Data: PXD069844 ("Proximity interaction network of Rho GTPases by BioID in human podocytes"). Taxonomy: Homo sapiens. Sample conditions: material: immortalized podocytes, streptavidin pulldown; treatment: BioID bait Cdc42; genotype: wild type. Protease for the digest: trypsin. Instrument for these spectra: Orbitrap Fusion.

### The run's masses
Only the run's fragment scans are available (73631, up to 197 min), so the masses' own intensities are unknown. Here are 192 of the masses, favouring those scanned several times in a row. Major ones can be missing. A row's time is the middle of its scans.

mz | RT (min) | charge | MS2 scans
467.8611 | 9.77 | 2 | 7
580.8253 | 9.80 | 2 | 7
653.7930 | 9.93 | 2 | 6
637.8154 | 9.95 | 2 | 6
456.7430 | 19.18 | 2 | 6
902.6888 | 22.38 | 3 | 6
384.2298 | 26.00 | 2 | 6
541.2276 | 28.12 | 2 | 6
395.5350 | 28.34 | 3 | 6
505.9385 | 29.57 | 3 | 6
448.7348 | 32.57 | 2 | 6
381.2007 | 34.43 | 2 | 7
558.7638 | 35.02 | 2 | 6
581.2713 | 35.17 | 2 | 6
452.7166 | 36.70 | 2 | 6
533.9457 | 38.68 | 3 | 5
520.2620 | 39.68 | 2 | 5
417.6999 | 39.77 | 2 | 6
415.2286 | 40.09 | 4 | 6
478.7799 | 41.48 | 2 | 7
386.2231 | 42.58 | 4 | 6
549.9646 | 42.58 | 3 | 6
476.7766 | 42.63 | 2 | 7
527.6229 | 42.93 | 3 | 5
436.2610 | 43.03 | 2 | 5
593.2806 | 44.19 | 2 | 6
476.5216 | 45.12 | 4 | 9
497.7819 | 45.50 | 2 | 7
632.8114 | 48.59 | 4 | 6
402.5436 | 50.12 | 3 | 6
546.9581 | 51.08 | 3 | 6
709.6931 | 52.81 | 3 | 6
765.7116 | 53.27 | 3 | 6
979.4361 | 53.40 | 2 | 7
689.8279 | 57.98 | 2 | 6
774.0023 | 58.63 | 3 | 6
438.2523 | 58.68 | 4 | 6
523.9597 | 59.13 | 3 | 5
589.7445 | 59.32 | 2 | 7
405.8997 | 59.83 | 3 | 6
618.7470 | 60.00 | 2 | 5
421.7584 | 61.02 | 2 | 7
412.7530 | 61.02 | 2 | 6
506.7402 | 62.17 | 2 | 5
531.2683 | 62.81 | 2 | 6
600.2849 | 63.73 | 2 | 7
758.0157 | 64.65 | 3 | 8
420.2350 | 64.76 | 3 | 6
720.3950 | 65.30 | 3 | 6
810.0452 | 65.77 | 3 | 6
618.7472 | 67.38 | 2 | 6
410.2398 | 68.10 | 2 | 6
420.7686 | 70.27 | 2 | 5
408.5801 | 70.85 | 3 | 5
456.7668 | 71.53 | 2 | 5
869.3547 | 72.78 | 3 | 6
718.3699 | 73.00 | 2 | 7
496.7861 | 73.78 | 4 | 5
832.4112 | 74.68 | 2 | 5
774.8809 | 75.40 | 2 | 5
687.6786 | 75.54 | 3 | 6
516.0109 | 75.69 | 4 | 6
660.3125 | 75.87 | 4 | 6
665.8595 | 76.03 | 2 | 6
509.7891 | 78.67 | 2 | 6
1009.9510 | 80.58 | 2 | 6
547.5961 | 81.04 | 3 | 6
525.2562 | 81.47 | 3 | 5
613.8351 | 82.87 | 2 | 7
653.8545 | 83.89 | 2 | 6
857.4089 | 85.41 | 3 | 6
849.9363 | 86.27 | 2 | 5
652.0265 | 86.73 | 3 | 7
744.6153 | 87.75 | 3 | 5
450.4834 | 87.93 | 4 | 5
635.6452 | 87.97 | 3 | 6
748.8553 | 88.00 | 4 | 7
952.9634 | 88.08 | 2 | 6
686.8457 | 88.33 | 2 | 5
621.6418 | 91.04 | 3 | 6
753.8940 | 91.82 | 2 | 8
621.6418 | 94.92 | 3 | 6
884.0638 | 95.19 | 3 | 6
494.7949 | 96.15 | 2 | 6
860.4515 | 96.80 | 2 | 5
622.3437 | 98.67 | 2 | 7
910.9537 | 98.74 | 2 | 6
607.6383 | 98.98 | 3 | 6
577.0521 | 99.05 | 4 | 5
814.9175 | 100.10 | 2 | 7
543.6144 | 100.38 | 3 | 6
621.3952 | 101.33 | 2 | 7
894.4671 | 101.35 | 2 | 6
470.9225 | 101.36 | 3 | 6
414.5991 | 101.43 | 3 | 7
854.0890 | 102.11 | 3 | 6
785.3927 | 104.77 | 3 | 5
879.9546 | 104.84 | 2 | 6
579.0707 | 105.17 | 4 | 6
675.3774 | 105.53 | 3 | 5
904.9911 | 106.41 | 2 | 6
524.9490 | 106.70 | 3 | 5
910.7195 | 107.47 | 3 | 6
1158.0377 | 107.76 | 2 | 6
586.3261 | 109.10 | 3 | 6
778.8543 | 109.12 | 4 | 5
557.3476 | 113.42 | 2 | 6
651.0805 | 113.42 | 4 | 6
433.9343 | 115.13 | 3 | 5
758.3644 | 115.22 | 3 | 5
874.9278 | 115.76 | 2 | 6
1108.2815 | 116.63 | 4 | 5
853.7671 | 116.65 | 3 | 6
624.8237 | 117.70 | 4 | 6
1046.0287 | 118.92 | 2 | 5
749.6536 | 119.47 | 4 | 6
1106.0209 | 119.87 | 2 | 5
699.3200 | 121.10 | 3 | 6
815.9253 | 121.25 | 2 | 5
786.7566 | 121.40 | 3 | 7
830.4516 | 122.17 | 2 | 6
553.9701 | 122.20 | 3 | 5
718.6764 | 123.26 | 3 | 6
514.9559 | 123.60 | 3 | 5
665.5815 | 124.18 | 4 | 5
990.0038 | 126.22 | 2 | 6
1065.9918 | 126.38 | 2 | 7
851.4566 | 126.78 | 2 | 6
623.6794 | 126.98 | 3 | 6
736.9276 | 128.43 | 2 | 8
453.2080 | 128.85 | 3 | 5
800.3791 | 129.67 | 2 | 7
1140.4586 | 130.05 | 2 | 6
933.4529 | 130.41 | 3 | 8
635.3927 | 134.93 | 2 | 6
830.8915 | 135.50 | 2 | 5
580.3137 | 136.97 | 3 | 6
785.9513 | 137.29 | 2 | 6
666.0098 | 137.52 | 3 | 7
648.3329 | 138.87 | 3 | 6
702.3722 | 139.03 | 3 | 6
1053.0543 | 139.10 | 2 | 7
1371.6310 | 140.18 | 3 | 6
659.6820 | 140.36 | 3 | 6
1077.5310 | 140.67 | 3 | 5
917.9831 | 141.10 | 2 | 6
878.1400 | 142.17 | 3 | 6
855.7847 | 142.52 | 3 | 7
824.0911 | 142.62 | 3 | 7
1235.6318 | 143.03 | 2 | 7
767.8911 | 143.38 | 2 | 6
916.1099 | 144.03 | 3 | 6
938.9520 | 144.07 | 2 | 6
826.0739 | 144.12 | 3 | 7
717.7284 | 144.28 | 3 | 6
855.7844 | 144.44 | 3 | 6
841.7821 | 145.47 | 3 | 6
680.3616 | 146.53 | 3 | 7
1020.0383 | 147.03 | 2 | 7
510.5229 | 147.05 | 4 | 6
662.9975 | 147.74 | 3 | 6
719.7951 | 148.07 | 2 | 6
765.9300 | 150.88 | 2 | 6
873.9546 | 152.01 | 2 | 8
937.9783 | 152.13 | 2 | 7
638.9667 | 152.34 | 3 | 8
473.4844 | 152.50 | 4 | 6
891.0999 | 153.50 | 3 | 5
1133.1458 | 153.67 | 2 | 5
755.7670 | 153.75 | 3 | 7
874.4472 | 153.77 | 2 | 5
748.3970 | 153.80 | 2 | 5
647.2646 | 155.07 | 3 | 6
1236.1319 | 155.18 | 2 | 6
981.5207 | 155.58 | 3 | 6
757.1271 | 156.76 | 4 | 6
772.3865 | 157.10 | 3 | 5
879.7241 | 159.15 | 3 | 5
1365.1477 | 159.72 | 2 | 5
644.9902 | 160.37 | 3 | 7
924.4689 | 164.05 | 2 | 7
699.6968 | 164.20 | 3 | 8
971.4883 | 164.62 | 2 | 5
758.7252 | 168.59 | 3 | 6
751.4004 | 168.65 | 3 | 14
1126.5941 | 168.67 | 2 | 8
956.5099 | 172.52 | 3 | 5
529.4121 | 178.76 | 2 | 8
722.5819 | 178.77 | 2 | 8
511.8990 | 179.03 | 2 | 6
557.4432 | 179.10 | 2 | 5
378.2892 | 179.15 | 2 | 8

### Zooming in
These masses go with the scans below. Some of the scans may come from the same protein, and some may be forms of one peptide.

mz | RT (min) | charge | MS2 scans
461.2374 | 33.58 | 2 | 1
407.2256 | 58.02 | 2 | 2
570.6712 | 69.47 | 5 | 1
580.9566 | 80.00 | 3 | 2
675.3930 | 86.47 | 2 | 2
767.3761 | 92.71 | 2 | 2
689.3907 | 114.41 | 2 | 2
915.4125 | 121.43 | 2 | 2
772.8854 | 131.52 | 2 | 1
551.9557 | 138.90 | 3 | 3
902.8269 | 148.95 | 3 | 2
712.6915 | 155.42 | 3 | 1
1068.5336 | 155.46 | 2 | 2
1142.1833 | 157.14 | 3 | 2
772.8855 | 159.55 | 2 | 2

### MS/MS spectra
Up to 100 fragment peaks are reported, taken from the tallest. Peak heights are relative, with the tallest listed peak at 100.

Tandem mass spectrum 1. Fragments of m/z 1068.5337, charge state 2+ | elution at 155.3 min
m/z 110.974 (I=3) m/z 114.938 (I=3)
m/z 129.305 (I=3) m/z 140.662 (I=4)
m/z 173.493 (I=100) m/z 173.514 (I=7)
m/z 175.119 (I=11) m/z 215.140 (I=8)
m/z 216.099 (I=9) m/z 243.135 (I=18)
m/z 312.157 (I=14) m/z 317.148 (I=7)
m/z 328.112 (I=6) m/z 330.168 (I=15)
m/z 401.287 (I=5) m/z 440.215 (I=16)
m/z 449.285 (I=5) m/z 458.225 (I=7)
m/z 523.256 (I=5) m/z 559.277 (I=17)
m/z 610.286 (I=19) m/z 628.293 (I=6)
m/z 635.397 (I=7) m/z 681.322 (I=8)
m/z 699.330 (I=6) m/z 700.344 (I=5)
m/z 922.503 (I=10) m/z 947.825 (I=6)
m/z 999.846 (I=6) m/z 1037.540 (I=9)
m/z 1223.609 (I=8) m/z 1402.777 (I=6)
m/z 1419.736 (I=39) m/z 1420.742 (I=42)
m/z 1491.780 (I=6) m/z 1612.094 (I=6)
Ion assignments: y1 +R 175.119, y3 +LI 401.287, y5 +SF 635.397, y8 +ESA 922.503, y9 +D 1037.540, y10 +W 1223.609, y12 +PV 1419.736, b2 +(fo)-TI 243.135, b3 +S 330.168, b4 +Q 458.225, b5 +T 559.277, b3-H2O 312.157, b4-H2O 440.215, b6-H2O 628.293, b7-H2O 699.330, a2 215.140, internal SQ 216.099, internal SQT 317.148, y12 isotope 1420.742
What it could be:
1) (fo)-TISQTSAPVWDESASFLIR, probability 0.85
2) something else, probability 0.15
From: Extended synaptotagmin-1 (ESYT1, Q9BSJ8)

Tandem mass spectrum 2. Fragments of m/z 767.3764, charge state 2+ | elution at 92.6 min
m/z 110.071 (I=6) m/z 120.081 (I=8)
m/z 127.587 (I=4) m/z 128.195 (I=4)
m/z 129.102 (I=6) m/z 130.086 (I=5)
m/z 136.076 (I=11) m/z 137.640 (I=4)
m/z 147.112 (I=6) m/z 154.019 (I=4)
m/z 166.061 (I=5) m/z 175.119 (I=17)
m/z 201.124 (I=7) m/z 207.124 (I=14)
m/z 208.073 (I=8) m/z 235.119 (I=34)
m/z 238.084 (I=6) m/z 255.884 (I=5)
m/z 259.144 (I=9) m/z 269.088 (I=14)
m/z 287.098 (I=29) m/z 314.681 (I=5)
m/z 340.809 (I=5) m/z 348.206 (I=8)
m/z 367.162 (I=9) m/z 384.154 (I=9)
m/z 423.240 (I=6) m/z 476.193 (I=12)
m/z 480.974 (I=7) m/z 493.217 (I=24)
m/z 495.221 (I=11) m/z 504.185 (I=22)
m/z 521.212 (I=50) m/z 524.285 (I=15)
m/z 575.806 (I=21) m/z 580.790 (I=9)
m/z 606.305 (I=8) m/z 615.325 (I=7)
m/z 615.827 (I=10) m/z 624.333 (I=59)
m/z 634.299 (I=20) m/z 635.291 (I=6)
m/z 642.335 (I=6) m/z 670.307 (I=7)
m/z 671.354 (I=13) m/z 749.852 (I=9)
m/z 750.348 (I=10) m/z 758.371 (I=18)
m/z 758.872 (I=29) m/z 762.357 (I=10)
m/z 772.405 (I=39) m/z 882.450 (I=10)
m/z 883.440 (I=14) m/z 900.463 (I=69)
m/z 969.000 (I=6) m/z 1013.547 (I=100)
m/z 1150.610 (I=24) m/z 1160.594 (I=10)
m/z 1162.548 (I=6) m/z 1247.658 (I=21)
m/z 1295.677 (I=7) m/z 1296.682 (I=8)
Ion assignments: y1 +R 175.119, y3 +FT 423.240, y4 +T 524.285, y5 +F 671.354, y6 +T 772.405, y7 +Q 900.463, y8 +L 1013.547, y9 +H 1150.610, y9++ 575.806, y10 +P 1247.658, y10++ 624.333, b3 +(fo)-GSN 287.098, b4 +P 384.154, b5 +H 521.212, b6 +L 634.299, b7 +Q 762.357, y2-NH3 259.144, y7-H2O 882.450, y7-NH3 883.440, y10-H2O++ 615.325, y10-NH3++ 615.827, b3-H2O 269.088, b5-NH3 504.185, a5 493.217, a6 606.305, precursor-H2O++ 758.371, precursor-NH3++ 758.872, internal PH-CO 207.124, internal PH 235.119, internal PHL 348.206, immonium H 110.071, immonium F 120.081
What it could be:
1) (fo)-GSNPHLQTFTFTR, probability 0.85
2) something else, probability 0.15
From: Extended synaptotagmin-1 (ESYT1, Q9BSJ8)

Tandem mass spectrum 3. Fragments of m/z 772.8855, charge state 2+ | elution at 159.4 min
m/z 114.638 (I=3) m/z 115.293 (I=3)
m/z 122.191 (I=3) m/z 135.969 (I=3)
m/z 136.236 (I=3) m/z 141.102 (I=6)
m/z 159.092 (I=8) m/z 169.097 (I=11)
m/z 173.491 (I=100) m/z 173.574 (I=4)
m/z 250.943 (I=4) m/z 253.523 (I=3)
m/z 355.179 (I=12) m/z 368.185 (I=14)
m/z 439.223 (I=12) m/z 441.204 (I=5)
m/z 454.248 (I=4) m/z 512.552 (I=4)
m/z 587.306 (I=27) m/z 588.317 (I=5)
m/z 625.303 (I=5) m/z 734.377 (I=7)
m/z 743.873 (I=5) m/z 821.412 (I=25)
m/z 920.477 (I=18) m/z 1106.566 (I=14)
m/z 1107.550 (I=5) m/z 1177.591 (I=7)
Ion assignments: y5 587.306, y6 +F 734.377, y7 +S 821.412, y8 +V 920.477, y9 +W 1106.566, y10 +A 1177.591, b3 +(fo)-ELP 368.185, b4 +A 439.223, b5 +W 625.303, internal PA-CO 141.102, internal PA 169.097, internal PAW 355.179, internal PDVE 441.204, internal PAWV 454.248, immonium W 159.092
What it could be:
1) (fo)-ELPAWVSFPDVEK, probability 0.90
From: Extended synaptotagmin-1 (ESYT1, Q9BSJ8)

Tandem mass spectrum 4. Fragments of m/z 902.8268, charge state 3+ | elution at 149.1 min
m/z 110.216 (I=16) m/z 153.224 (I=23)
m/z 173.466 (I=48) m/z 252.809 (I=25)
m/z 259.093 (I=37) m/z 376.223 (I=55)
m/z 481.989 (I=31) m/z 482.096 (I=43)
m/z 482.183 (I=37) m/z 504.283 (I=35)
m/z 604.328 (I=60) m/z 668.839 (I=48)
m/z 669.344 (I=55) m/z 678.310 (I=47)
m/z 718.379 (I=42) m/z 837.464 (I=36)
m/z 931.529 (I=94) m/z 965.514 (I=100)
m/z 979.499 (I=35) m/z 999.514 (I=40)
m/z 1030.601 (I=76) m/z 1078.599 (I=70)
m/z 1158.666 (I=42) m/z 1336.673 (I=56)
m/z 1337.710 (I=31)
Ion assignments: nothing assigned
What it could be: none found

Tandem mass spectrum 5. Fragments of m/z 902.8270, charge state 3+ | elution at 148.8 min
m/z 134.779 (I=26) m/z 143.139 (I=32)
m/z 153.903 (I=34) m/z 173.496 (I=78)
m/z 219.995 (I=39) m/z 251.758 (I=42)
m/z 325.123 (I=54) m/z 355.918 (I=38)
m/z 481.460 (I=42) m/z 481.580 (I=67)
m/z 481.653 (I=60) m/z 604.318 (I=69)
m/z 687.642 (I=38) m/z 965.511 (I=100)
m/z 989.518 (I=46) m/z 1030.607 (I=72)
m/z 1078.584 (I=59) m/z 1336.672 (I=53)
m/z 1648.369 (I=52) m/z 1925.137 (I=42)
Ion assignments: nothing assigned
What it could be: no reliable match

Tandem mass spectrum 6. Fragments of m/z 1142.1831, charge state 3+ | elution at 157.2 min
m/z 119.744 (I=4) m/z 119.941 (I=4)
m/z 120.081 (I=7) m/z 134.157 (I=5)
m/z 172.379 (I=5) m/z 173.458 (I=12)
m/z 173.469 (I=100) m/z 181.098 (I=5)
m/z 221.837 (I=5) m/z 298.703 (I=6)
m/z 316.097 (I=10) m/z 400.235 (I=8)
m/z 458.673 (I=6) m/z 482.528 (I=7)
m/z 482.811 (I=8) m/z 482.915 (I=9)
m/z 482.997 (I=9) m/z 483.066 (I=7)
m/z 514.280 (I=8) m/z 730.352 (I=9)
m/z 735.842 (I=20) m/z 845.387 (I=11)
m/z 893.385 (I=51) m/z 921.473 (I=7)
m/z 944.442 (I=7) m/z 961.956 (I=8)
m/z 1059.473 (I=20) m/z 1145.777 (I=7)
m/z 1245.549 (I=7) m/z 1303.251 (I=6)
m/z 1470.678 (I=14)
Ion assignments: y3 +PQR 400.235, y4 +N 514.280, y6 +SE 730.352, y7 +D 845.387, y8 +V 944.442, y9 +D 1059.473, y10 +W 1245.549, y13 +PGA 1470.678, y13++ 735.842, y16++ +PGC(cm) 893.385, b8 921.473, internal PGC(cm) 316.097, immonium F 120.081
What it could be:
1) ILYLDSSEIC(cm)FPTVPGC(cm)PGAWDVDSENPQR, probability 0.90
From: Extended synaptotagmin-1 (ESYT1, Q9BSJ8)

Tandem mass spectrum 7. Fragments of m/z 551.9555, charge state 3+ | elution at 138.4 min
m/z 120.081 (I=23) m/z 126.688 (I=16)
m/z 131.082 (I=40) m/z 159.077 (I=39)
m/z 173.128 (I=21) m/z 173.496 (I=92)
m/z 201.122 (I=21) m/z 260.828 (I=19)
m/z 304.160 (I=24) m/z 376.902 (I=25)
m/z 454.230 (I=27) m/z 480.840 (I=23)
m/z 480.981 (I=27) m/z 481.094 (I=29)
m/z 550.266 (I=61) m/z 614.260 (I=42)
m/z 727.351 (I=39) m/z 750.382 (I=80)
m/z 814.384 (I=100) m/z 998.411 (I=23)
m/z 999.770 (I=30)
Ion assignments: y2 +ER 304.160, y4 +YM(ox) 614.260, y5 +I 727.351, y6 +S 814.384, b2 +SA 159.077, y4-CH4SO 550.266, y6-CH4SO 750.382, b5-H2O 454.230, a2 131.082
What it could be:
1) SAELAAALLSIYM(ox)ER, probability 0.90
From: Extended synaptotagmin-1 (ESYT1, Q9BSJ8)

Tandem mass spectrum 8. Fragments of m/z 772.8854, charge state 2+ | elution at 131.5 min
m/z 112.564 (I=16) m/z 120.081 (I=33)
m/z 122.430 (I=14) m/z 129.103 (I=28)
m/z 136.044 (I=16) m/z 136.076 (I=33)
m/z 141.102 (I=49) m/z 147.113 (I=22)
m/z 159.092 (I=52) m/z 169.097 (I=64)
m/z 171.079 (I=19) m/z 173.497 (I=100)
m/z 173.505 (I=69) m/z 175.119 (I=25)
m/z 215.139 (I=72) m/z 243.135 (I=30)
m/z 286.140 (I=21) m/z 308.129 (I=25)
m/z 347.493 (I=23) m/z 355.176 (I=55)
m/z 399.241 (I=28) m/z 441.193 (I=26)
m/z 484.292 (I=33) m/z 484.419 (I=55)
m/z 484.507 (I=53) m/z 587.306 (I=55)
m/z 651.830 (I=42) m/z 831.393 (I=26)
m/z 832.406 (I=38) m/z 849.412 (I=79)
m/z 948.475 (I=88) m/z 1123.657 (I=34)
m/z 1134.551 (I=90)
Ion assignments: y1 +K 147.113, y5 587.306, y8 +VS(fo)F 948.475, y9 +W 1134.551, y11++ +PA 651.830, b2 +EL 243.135, y1-H2O 129.103, y7-H2O 831.393, a2 215.139, internal PA-CO 141.102, internal PA 169.097, internal PAW 355.176, immonium F 120.081, immonium W 159.092
What it could be:
1) ELPAWVS(fo)FPDVEK, probability 0.85
2) something else, probability 0.15
From: Extended synaptotagmin-1 (ESYT1, Q9BSJ8)

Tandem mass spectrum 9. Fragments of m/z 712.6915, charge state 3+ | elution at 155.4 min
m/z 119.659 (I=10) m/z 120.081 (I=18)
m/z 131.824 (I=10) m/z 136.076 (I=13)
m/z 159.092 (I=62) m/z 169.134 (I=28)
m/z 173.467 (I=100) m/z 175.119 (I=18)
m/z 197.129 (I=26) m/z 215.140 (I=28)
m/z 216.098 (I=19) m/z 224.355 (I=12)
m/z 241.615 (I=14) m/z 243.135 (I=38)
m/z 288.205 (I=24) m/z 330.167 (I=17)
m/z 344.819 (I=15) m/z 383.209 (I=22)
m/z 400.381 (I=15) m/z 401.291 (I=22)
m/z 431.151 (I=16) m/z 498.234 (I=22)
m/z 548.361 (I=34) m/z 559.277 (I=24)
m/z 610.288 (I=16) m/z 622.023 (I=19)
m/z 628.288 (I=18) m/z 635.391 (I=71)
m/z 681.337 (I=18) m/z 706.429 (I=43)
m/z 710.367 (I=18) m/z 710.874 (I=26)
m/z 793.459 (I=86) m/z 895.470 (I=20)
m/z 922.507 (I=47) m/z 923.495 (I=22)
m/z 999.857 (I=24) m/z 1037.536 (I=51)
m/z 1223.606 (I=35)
The same neutral mass as scan 1, in a different charge state and at about the same time. Shared peaks include that scan's b3, b5, y1, y3, y5, y8, y9 and y10.
Ion assignments: y1 +R 175.119, y2 +I 288.205, y3 +L 401.291, y4 +F 548.361, y5 +S 635.391, y6 +A 706.429, y7 +S 793.459, y8 +E 922.507, y9 +D 1037.536, y10 +W 1223.606, y12++ +PV 710.367, b2 +(fo)-TI 243.135, b3 +S 330.167, b5 +QT 559.277, b6-H2O 628.288, b9-H2O 895.470, a2 215.140, internal PV-CO 169.134, internal PV 197.129, internal SQ 216.098, internal PVW 383.209, internal PVWD 498.234, immonium F 120.081, immonium W 159.092, y12++ isotope 710.874
What it could be:
1) (fo)-TISQTSAPVWDESASFLIR, probability 0.50
2) TIS(fo)QTSAPVWDESASFLIR, probability 0.25
3) T(fo)ISQTSAPVWDESASFLIR, probability 0.10
4) something else, probability 0.15
The peaks do not settle the modification site.
From: Extended synaptotagmin-1 (ESYT1, Q9BSJ8)

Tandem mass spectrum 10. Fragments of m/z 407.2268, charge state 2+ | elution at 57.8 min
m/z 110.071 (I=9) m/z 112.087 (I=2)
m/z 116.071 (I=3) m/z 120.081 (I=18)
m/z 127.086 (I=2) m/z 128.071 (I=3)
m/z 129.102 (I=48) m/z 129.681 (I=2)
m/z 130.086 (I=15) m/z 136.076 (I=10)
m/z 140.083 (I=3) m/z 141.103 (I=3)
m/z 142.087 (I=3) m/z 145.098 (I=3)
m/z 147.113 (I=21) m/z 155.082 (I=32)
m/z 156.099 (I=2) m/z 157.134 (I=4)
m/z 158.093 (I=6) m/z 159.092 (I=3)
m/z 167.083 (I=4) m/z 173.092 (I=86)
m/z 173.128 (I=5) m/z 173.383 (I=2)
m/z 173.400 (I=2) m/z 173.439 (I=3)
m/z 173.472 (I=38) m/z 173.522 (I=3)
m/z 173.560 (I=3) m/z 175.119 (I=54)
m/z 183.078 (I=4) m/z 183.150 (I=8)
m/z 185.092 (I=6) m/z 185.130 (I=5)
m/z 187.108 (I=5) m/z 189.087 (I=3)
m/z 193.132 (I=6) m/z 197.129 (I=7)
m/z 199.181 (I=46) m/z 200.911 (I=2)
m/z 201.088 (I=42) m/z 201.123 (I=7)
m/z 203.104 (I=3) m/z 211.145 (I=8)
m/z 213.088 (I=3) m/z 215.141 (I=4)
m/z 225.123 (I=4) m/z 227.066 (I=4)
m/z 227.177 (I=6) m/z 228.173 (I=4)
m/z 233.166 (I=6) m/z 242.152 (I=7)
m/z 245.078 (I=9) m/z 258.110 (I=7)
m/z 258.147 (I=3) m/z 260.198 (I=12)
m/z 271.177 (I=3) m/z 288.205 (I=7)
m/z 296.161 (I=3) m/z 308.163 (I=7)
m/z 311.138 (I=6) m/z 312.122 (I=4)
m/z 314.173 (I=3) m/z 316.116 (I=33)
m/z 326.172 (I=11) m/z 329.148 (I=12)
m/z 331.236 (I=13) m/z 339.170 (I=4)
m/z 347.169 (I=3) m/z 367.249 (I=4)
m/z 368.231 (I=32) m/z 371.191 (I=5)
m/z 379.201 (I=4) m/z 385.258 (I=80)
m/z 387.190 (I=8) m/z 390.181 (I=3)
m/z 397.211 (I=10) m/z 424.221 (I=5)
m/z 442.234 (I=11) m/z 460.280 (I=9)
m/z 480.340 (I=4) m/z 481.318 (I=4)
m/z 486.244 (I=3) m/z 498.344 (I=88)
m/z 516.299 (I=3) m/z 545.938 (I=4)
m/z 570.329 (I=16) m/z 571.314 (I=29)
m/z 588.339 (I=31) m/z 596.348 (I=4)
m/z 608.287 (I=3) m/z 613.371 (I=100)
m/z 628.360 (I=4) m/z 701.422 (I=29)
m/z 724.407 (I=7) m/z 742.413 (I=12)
Ion assignments: y1 +R 175.119, y2 +L 288.205, y3 +P 385.258, y4 +L 498.344, y5 +D 613.371, y6 +E 742.413, b2 +AE 201.088, b3 +D 316.116, y1-NH3 158.093, y2-NH3 271.177, y3-H2O 367.249, y3-NH3 368.231, y4-NH3 481.318, y5-NH3 596.348, y6-H2O 724.407, b2-H2O 183.078, a2 173.092, internal LP-CO 183.150, internal LP 211.145, internal ED-H2O 227.066, internal ED 245.078, internal DLP 326.172, immonium R-NH3 112.087
What it could be:
1) AEDLPLR, probability 0.98
From: Extended synaptotagmin-1 (ESYT1, Q9BSJ8) (or a close relative)

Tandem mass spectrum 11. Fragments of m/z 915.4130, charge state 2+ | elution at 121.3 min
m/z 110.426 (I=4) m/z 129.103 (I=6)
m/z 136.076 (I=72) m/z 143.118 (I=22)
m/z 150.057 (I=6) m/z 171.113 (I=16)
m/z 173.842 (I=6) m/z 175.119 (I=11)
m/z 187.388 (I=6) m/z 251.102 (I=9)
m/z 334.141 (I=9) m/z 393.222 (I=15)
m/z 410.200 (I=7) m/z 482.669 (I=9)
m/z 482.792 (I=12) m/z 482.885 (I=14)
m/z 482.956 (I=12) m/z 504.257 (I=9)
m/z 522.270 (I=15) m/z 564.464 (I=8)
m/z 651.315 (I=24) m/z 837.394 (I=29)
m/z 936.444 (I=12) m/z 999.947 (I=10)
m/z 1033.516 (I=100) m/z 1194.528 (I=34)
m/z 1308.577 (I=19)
Ion assignments: y1 +R 175.119, y3 +AF 393.222, y4 +E 522.270, y5 +E 651.315, y6 +W 837.394, y8 +PV 1033.516, y9 +C(cm) 1194.528, b2 +AV 171.113, b11 1308.577, y4-H2O 504.257, a2 143.118, internal YS 251.102, immonium Y 136.076
What it could be:
1) AVYSTNC(cm)PVWEEAFR, probability 0.99
From: Extended synaptotagmin-1 (ESYT1, Q9BSJ8)

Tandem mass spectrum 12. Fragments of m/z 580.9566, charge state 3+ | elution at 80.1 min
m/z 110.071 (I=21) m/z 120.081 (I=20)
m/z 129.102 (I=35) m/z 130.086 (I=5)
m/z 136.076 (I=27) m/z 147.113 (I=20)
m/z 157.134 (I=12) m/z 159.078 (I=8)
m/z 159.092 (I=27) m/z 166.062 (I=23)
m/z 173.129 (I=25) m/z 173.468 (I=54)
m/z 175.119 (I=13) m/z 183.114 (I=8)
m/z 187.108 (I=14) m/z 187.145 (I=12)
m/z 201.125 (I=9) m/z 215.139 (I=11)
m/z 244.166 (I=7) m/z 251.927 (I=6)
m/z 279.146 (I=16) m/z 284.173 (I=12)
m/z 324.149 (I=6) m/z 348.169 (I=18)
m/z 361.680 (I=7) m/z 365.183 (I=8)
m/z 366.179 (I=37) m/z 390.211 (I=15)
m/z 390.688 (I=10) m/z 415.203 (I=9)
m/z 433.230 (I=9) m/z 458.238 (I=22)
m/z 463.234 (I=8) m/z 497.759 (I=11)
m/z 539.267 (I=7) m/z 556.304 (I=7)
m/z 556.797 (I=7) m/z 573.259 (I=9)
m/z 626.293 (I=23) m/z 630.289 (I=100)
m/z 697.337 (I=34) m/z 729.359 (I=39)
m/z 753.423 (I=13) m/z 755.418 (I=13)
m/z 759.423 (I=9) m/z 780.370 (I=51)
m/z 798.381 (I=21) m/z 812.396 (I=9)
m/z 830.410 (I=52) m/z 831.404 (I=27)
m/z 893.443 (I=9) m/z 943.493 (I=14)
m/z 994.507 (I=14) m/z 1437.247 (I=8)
Ion assignments: y1 +K 147.113, y2 +H 284.173, y4 +SS 458.238, y5 +D 573.259, y6 +G 630.289, y7 +V 729.359, y7++ 365.183, y8 +T 830.410, y9 +L 943.493, b1 +(fo)-H 166.062, b2 +L 279.146, b3 +S 366.179, b4 +P 463.234, b5 +Y 626.293, b6 +A 697.337, b7 +T 798.381, b10++ +LTV 556.304, y1-H2O 129.102, y1-NH3 130.086, y8-H2O 812.396, b3-H2O 348.169, b7-H2O 780.370, b7-H2O++ 390.688, b8-H2O 893.443, b9-H2O 994.507, b9-H2O++ 497.759, internal LS-CO 173.129, internal LS-H2O 183.114, internal TL-CO 187.145, internal LS 201.125, internal TL 215.139, immonium H 110.071, immonium Y 136.076
What it could be:
1) (fo)-HLSPYATLTVGDSSHK, probability 0.85
2) something else, probability 0.15
From: Extended synaptotagmin-1 (ESYT1, Q9BSJ8)

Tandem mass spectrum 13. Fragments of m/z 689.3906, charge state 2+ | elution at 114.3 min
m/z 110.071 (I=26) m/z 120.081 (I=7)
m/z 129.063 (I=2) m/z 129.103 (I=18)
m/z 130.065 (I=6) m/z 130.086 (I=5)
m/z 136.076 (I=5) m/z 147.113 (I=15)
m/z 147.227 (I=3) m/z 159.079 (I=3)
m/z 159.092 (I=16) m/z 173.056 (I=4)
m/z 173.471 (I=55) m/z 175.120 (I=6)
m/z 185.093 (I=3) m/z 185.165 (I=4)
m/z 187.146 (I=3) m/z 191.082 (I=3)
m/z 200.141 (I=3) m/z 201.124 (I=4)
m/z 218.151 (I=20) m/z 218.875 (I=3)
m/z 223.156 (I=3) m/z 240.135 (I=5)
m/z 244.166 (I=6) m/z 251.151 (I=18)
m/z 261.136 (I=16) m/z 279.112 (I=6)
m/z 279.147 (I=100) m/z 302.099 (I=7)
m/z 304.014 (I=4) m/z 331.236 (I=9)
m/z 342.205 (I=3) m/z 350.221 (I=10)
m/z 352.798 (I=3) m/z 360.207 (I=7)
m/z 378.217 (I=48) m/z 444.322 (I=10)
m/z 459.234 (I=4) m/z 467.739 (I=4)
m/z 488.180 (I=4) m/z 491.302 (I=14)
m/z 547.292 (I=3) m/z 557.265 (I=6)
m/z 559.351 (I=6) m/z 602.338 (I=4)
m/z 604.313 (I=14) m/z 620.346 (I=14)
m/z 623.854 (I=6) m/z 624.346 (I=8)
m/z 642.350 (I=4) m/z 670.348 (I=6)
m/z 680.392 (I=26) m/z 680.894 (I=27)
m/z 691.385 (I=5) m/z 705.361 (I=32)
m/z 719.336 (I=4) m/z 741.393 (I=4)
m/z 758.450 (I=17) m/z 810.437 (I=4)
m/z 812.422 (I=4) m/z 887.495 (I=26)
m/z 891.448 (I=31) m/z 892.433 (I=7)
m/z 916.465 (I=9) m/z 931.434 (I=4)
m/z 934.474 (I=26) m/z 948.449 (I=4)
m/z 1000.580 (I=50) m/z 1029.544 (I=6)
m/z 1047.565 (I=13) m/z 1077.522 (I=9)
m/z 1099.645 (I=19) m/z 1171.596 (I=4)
Ion assignments: y1 +K 147.113, y2 +A 218.151, y3 +I 331.236, y4 +L 444.322, y5 +D 559.351, y7 +AQ 758.450, y8 +E 887.495, y9 +L 1000.580, y10 +V 1099.645, b2 +(fo)-IH 279.147, b3 +V 378.217, b4 +L 491.302, b5 +E 620.346, b6 +A 691.385, b8 +QD 934.474, b8++ 467.739, b9 +L 1047.565, y1-H2O 129.103, y1-NH3 130.086, y2-H2O 200.141, y2-NH3 201.124, b2-H2O 261.136, b3-H2O 360.207, b5-H2O 602.338, b8-H2O 916.465, b8-NH3++ 459.234, b9-H2O 1029.544, a2 251.151, a3 350.221, precursor-H2O++ 680.392, precursor-NH3++ 680.894, internal VLE 342.205, immonium H 110.071
What it could be:
1) (fo)-IHVLEAQDLIAK, probability 0.90
From: Extended synaptotagmin-1 (ESYT1, Q9BSJ8)

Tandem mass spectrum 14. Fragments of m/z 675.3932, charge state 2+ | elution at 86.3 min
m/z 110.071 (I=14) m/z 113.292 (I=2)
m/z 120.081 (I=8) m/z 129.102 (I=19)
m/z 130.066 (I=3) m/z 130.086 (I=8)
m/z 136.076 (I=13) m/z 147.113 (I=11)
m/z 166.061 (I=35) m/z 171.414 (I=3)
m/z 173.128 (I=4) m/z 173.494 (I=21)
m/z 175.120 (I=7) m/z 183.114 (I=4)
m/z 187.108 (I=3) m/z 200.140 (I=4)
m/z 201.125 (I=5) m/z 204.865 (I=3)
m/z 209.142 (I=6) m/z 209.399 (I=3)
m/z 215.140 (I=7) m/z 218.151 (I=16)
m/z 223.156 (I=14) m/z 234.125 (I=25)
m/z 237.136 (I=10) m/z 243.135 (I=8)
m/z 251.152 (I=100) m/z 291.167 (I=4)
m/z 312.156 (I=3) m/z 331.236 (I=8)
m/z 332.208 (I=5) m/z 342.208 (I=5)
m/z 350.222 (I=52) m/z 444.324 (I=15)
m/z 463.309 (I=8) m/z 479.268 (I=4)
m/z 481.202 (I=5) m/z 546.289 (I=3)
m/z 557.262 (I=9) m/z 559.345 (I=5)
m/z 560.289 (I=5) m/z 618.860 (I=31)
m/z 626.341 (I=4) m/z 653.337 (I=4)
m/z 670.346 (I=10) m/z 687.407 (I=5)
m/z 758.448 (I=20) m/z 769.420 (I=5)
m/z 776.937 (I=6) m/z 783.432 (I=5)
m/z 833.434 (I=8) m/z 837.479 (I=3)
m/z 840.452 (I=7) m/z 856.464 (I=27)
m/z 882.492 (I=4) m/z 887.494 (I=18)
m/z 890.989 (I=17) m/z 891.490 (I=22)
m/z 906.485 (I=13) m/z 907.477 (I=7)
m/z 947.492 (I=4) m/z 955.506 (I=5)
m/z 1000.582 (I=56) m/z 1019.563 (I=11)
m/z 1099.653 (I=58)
Relative to scan 13, the neutral mass is about 27.99 Da lighter. The peaks in common include scan 13's y2, y3, y4, y5, y7, y8, y9 and y10. Shifted by that mass: scan 13's b2 to 251.152, b3 to 350.222, b4 to 463.309, b8 to 906.485, b9 to 1019.563.
Ion assignments: y1 +K 147.113, y2 +A 218.151, y3 +I 331.236, y4 +L 444.324, y5 +D 559.345, y6 +Q 687.407, y7 +A 758.448, y8 +E 887.494, y9 +L 1000.582, y10 +V 1099.653, y11++ +H 618.860, b2 +IH 251.152, b3 +V 350.222, b4 +L 463.309, b8 906.485, b9 +L 1019.563, y1-H2O 129.102, y1-NH3 130.086, y2-H2O 200.140, y2-NH3 201.125, b3-H2O 332.208, a2 223.156, internal HV-CO 209.142, internal LE-CO 215.140, internal HV 237.136, internal LE 243.135, internal VLE 342.208, internal HVLE 479.268, immonium H 110.071
What it could be:
1) IHVLEAQDLIAK, probability 0.99
From: Extended synaptotagmin-1 (ESYT1, Q9BSJ8)

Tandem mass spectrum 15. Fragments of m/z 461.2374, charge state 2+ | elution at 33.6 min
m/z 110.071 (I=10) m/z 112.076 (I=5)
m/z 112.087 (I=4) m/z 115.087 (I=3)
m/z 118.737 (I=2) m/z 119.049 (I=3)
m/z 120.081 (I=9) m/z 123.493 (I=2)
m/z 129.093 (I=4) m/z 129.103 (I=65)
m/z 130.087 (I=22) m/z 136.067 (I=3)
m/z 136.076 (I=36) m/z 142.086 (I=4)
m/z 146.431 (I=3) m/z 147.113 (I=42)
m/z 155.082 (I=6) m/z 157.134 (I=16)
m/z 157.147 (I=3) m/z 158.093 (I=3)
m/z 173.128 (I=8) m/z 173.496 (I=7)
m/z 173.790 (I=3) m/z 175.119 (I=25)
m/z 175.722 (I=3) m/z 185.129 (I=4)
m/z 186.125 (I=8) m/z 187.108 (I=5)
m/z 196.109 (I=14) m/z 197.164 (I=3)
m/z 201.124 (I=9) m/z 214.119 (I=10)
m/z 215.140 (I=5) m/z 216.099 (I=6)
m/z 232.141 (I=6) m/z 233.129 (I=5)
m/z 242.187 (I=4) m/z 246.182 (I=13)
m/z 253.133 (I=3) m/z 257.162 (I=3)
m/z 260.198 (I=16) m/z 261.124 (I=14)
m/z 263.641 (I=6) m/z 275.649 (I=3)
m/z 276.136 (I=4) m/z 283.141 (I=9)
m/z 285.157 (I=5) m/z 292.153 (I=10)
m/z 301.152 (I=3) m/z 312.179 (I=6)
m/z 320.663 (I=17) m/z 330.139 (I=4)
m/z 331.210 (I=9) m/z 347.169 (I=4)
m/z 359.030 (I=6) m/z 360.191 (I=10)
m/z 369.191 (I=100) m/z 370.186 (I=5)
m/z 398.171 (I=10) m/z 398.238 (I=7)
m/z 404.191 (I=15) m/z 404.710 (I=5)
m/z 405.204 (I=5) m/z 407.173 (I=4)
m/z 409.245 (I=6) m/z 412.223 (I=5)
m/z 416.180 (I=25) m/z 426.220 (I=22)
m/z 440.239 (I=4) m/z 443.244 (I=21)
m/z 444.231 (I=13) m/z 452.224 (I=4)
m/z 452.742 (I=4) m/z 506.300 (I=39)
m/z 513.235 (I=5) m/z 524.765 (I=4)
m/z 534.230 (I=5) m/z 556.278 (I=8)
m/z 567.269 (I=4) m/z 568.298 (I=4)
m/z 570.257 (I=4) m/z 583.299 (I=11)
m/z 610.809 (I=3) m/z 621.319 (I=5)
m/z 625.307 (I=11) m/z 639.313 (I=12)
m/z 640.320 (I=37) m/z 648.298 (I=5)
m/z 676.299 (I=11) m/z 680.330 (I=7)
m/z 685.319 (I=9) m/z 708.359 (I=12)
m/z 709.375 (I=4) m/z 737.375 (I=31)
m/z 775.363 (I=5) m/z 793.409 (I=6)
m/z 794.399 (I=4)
Ion assignments: y1 +K 147.113, y2 +V 246.182, y3 +Y 409.245, y4 +P 506.300, y5 +D 621.319, y6 +S 708.359, b2 +(fo)-GK 214.119, b3 +S 301.152, b4 +D 416.180, b5 +P 513.235, b6 +Y 676.299, b7 +V 775.363, y1-H2O 129.103, y1-NH3 130.087, b2-H2O 196.109, b3-H2O 283.141, b4-H2O 398.171, b6-NH3++ 330.139, a2 186.125, a6 648.298, internal PYV 360.191, immonium Y 136.076
What it could be:
1) (fo)-GKSDPYVK, probability 0.85
2) something else, probability 0.15
From: Extended synaptotagmin-1 (ESYT1, Q9BSJ8)

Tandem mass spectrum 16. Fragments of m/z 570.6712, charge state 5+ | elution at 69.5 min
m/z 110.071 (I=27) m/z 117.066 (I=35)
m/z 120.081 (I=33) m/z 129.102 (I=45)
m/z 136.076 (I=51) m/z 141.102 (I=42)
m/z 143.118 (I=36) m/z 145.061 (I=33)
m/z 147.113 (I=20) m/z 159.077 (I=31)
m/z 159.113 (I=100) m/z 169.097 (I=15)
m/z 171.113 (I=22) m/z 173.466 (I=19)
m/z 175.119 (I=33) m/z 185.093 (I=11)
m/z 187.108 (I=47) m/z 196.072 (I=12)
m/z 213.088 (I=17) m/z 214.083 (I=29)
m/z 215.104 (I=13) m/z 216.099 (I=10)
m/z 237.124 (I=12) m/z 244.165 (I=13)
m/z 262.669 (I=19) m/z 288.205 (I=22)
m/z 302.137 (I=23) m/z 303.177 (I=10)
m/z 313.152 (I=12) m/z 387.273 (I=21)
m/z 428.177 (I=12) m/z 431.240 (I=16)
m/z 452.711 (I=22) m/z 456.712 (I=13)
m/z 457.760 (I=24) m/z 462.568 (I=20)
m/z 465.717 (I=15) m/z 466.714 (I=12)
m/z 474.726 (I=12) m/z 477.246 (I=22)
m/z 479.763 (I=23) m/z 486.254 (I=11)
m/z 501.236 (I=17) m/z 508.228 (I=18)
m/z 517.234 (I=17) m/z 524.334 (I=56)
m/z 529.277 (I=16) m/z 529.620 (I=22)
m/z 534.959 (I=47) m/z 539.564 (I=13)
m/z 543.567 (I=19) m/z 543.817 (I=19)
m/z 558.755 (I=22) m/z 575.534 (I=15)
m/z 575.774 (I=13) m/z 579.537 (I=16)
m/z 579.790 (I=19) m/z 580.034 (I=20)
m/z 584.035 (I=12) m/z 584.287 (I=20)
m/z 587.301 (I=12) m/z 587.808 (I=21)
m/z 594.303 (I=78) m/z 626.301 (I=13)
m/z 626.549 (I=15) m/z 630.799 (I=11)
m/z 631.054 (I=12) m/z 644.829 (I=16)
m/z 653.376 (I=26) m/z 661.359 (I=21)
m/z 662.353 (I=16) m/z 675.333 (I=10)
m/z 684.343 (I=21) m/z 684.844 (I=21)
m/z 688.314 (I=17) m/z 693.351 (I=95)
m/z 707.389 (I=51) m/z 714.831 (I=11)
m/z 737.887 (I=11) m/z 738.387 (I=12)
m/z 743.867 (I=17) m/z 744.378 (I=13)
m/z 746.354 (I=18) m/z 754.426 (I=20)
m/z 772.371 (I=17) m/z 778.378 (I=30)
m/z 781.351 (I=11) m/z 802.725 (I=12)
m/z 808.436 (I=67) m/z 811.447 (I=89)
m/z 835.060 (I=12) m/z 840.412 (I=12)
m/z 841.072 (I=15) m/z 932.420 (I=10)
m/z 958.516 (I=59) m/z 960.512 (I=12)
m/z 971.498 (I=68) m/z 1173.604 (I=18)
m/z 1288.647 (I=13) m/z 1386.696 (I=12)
Ion assignments: y1 +R 175.119, y2 +L 288.205, y3 +V 387.273, y4 +H 524.334, y4++ 262.669, y5 +E 653.376, y6 +T 754.426, y7 +G 811.447, y8 +F 958.516, y8++ 479.763, y10 +SQ 1173.604, y10++ 587.301, y11 +D 1288.647, y11++ 644.829, y12++ +P 693.351, y12+++ 462.568, y13++ +T 743.867, y20+++ 778.378, y22+++ +DA 840.412, b2 +GS 145.061, b6 517.234, b15++ 781.351, y12-H2O++ 684.343, y12-NH3++ 684.844, b3-H2O 214.083, b4-H2O 313.152, b5-H2O 428.177, b15-H2O++ 772.371, a2 117.066, internal SVD 302.137, immonium H 110.071, immonium F 120.081
What it could be:
1) GSSVDAPPRPC(cm)HTTPDSQFGTEHVLR, probability 0.99
From: Extended synaptotagmin-1 (ESYT1, Q9BSJ8)

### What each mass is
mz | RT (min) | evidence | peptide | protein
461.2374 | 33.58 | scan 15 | (fo)-GKSDPYVK | ESYT1
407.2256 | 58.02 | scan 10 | AEDLPLR | ESYT1 (or a close relative)
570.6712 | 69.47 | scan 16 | GSSVDAPPRPC(cm)HTTPDSQFGTEHVLR | ESYT1
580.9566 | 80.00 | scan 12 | (fo)-HLSPYATLTVGDSSHK | ESYT1
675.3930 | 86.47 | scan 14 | IHVLEAQDLIAK | ESYT1
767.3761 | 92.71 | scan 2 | (fo)-GSNPHLQTFTFTR | ESYT1
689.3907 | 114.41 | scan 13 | (fo)-IHVLEAQDLIAK | ESYT1
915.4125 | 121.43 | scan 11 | AVYSTNC(cm)PVWEEAFR | ESYT1
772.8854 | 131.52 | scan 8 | ELPAWVS(fo)FPDVEK | ESYT1
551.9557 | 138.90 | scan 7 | SAELAAALLSIYM(ox)ER | ESYT1
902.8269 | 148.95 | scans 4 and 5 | not assigned | -
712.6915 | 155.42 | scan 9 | (fo)-TISQTSAPVWDESASFLIR (site uncertain) | ESYT1
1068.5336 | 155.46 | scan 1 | (fo)-TISQTSAPVWDESASFLIR | ESYT1
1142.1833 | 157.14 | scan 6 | ILYLDSSEIC(cm)FPTVPGC(cm)PGAWDVDSENPQR | ESYT1
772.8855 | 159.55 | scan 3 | (fo)-ELPAWVSFPDVEK | ESYT1

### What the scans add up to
- Scans 1, 2, 3, 6, 7, 8, 9, 10, 11, 12, 13, 14, 15 and 16: 11 peptides of Extended synaptotagmin-1 (ESYT1, Q9BSJ8). These scans cover residues 126-138, 171-183, 516-530, 595-662, 672-679, 792-813, 818-833 and 836-854 of its 1104 residues. 1 of the peptides could also come from a close relative.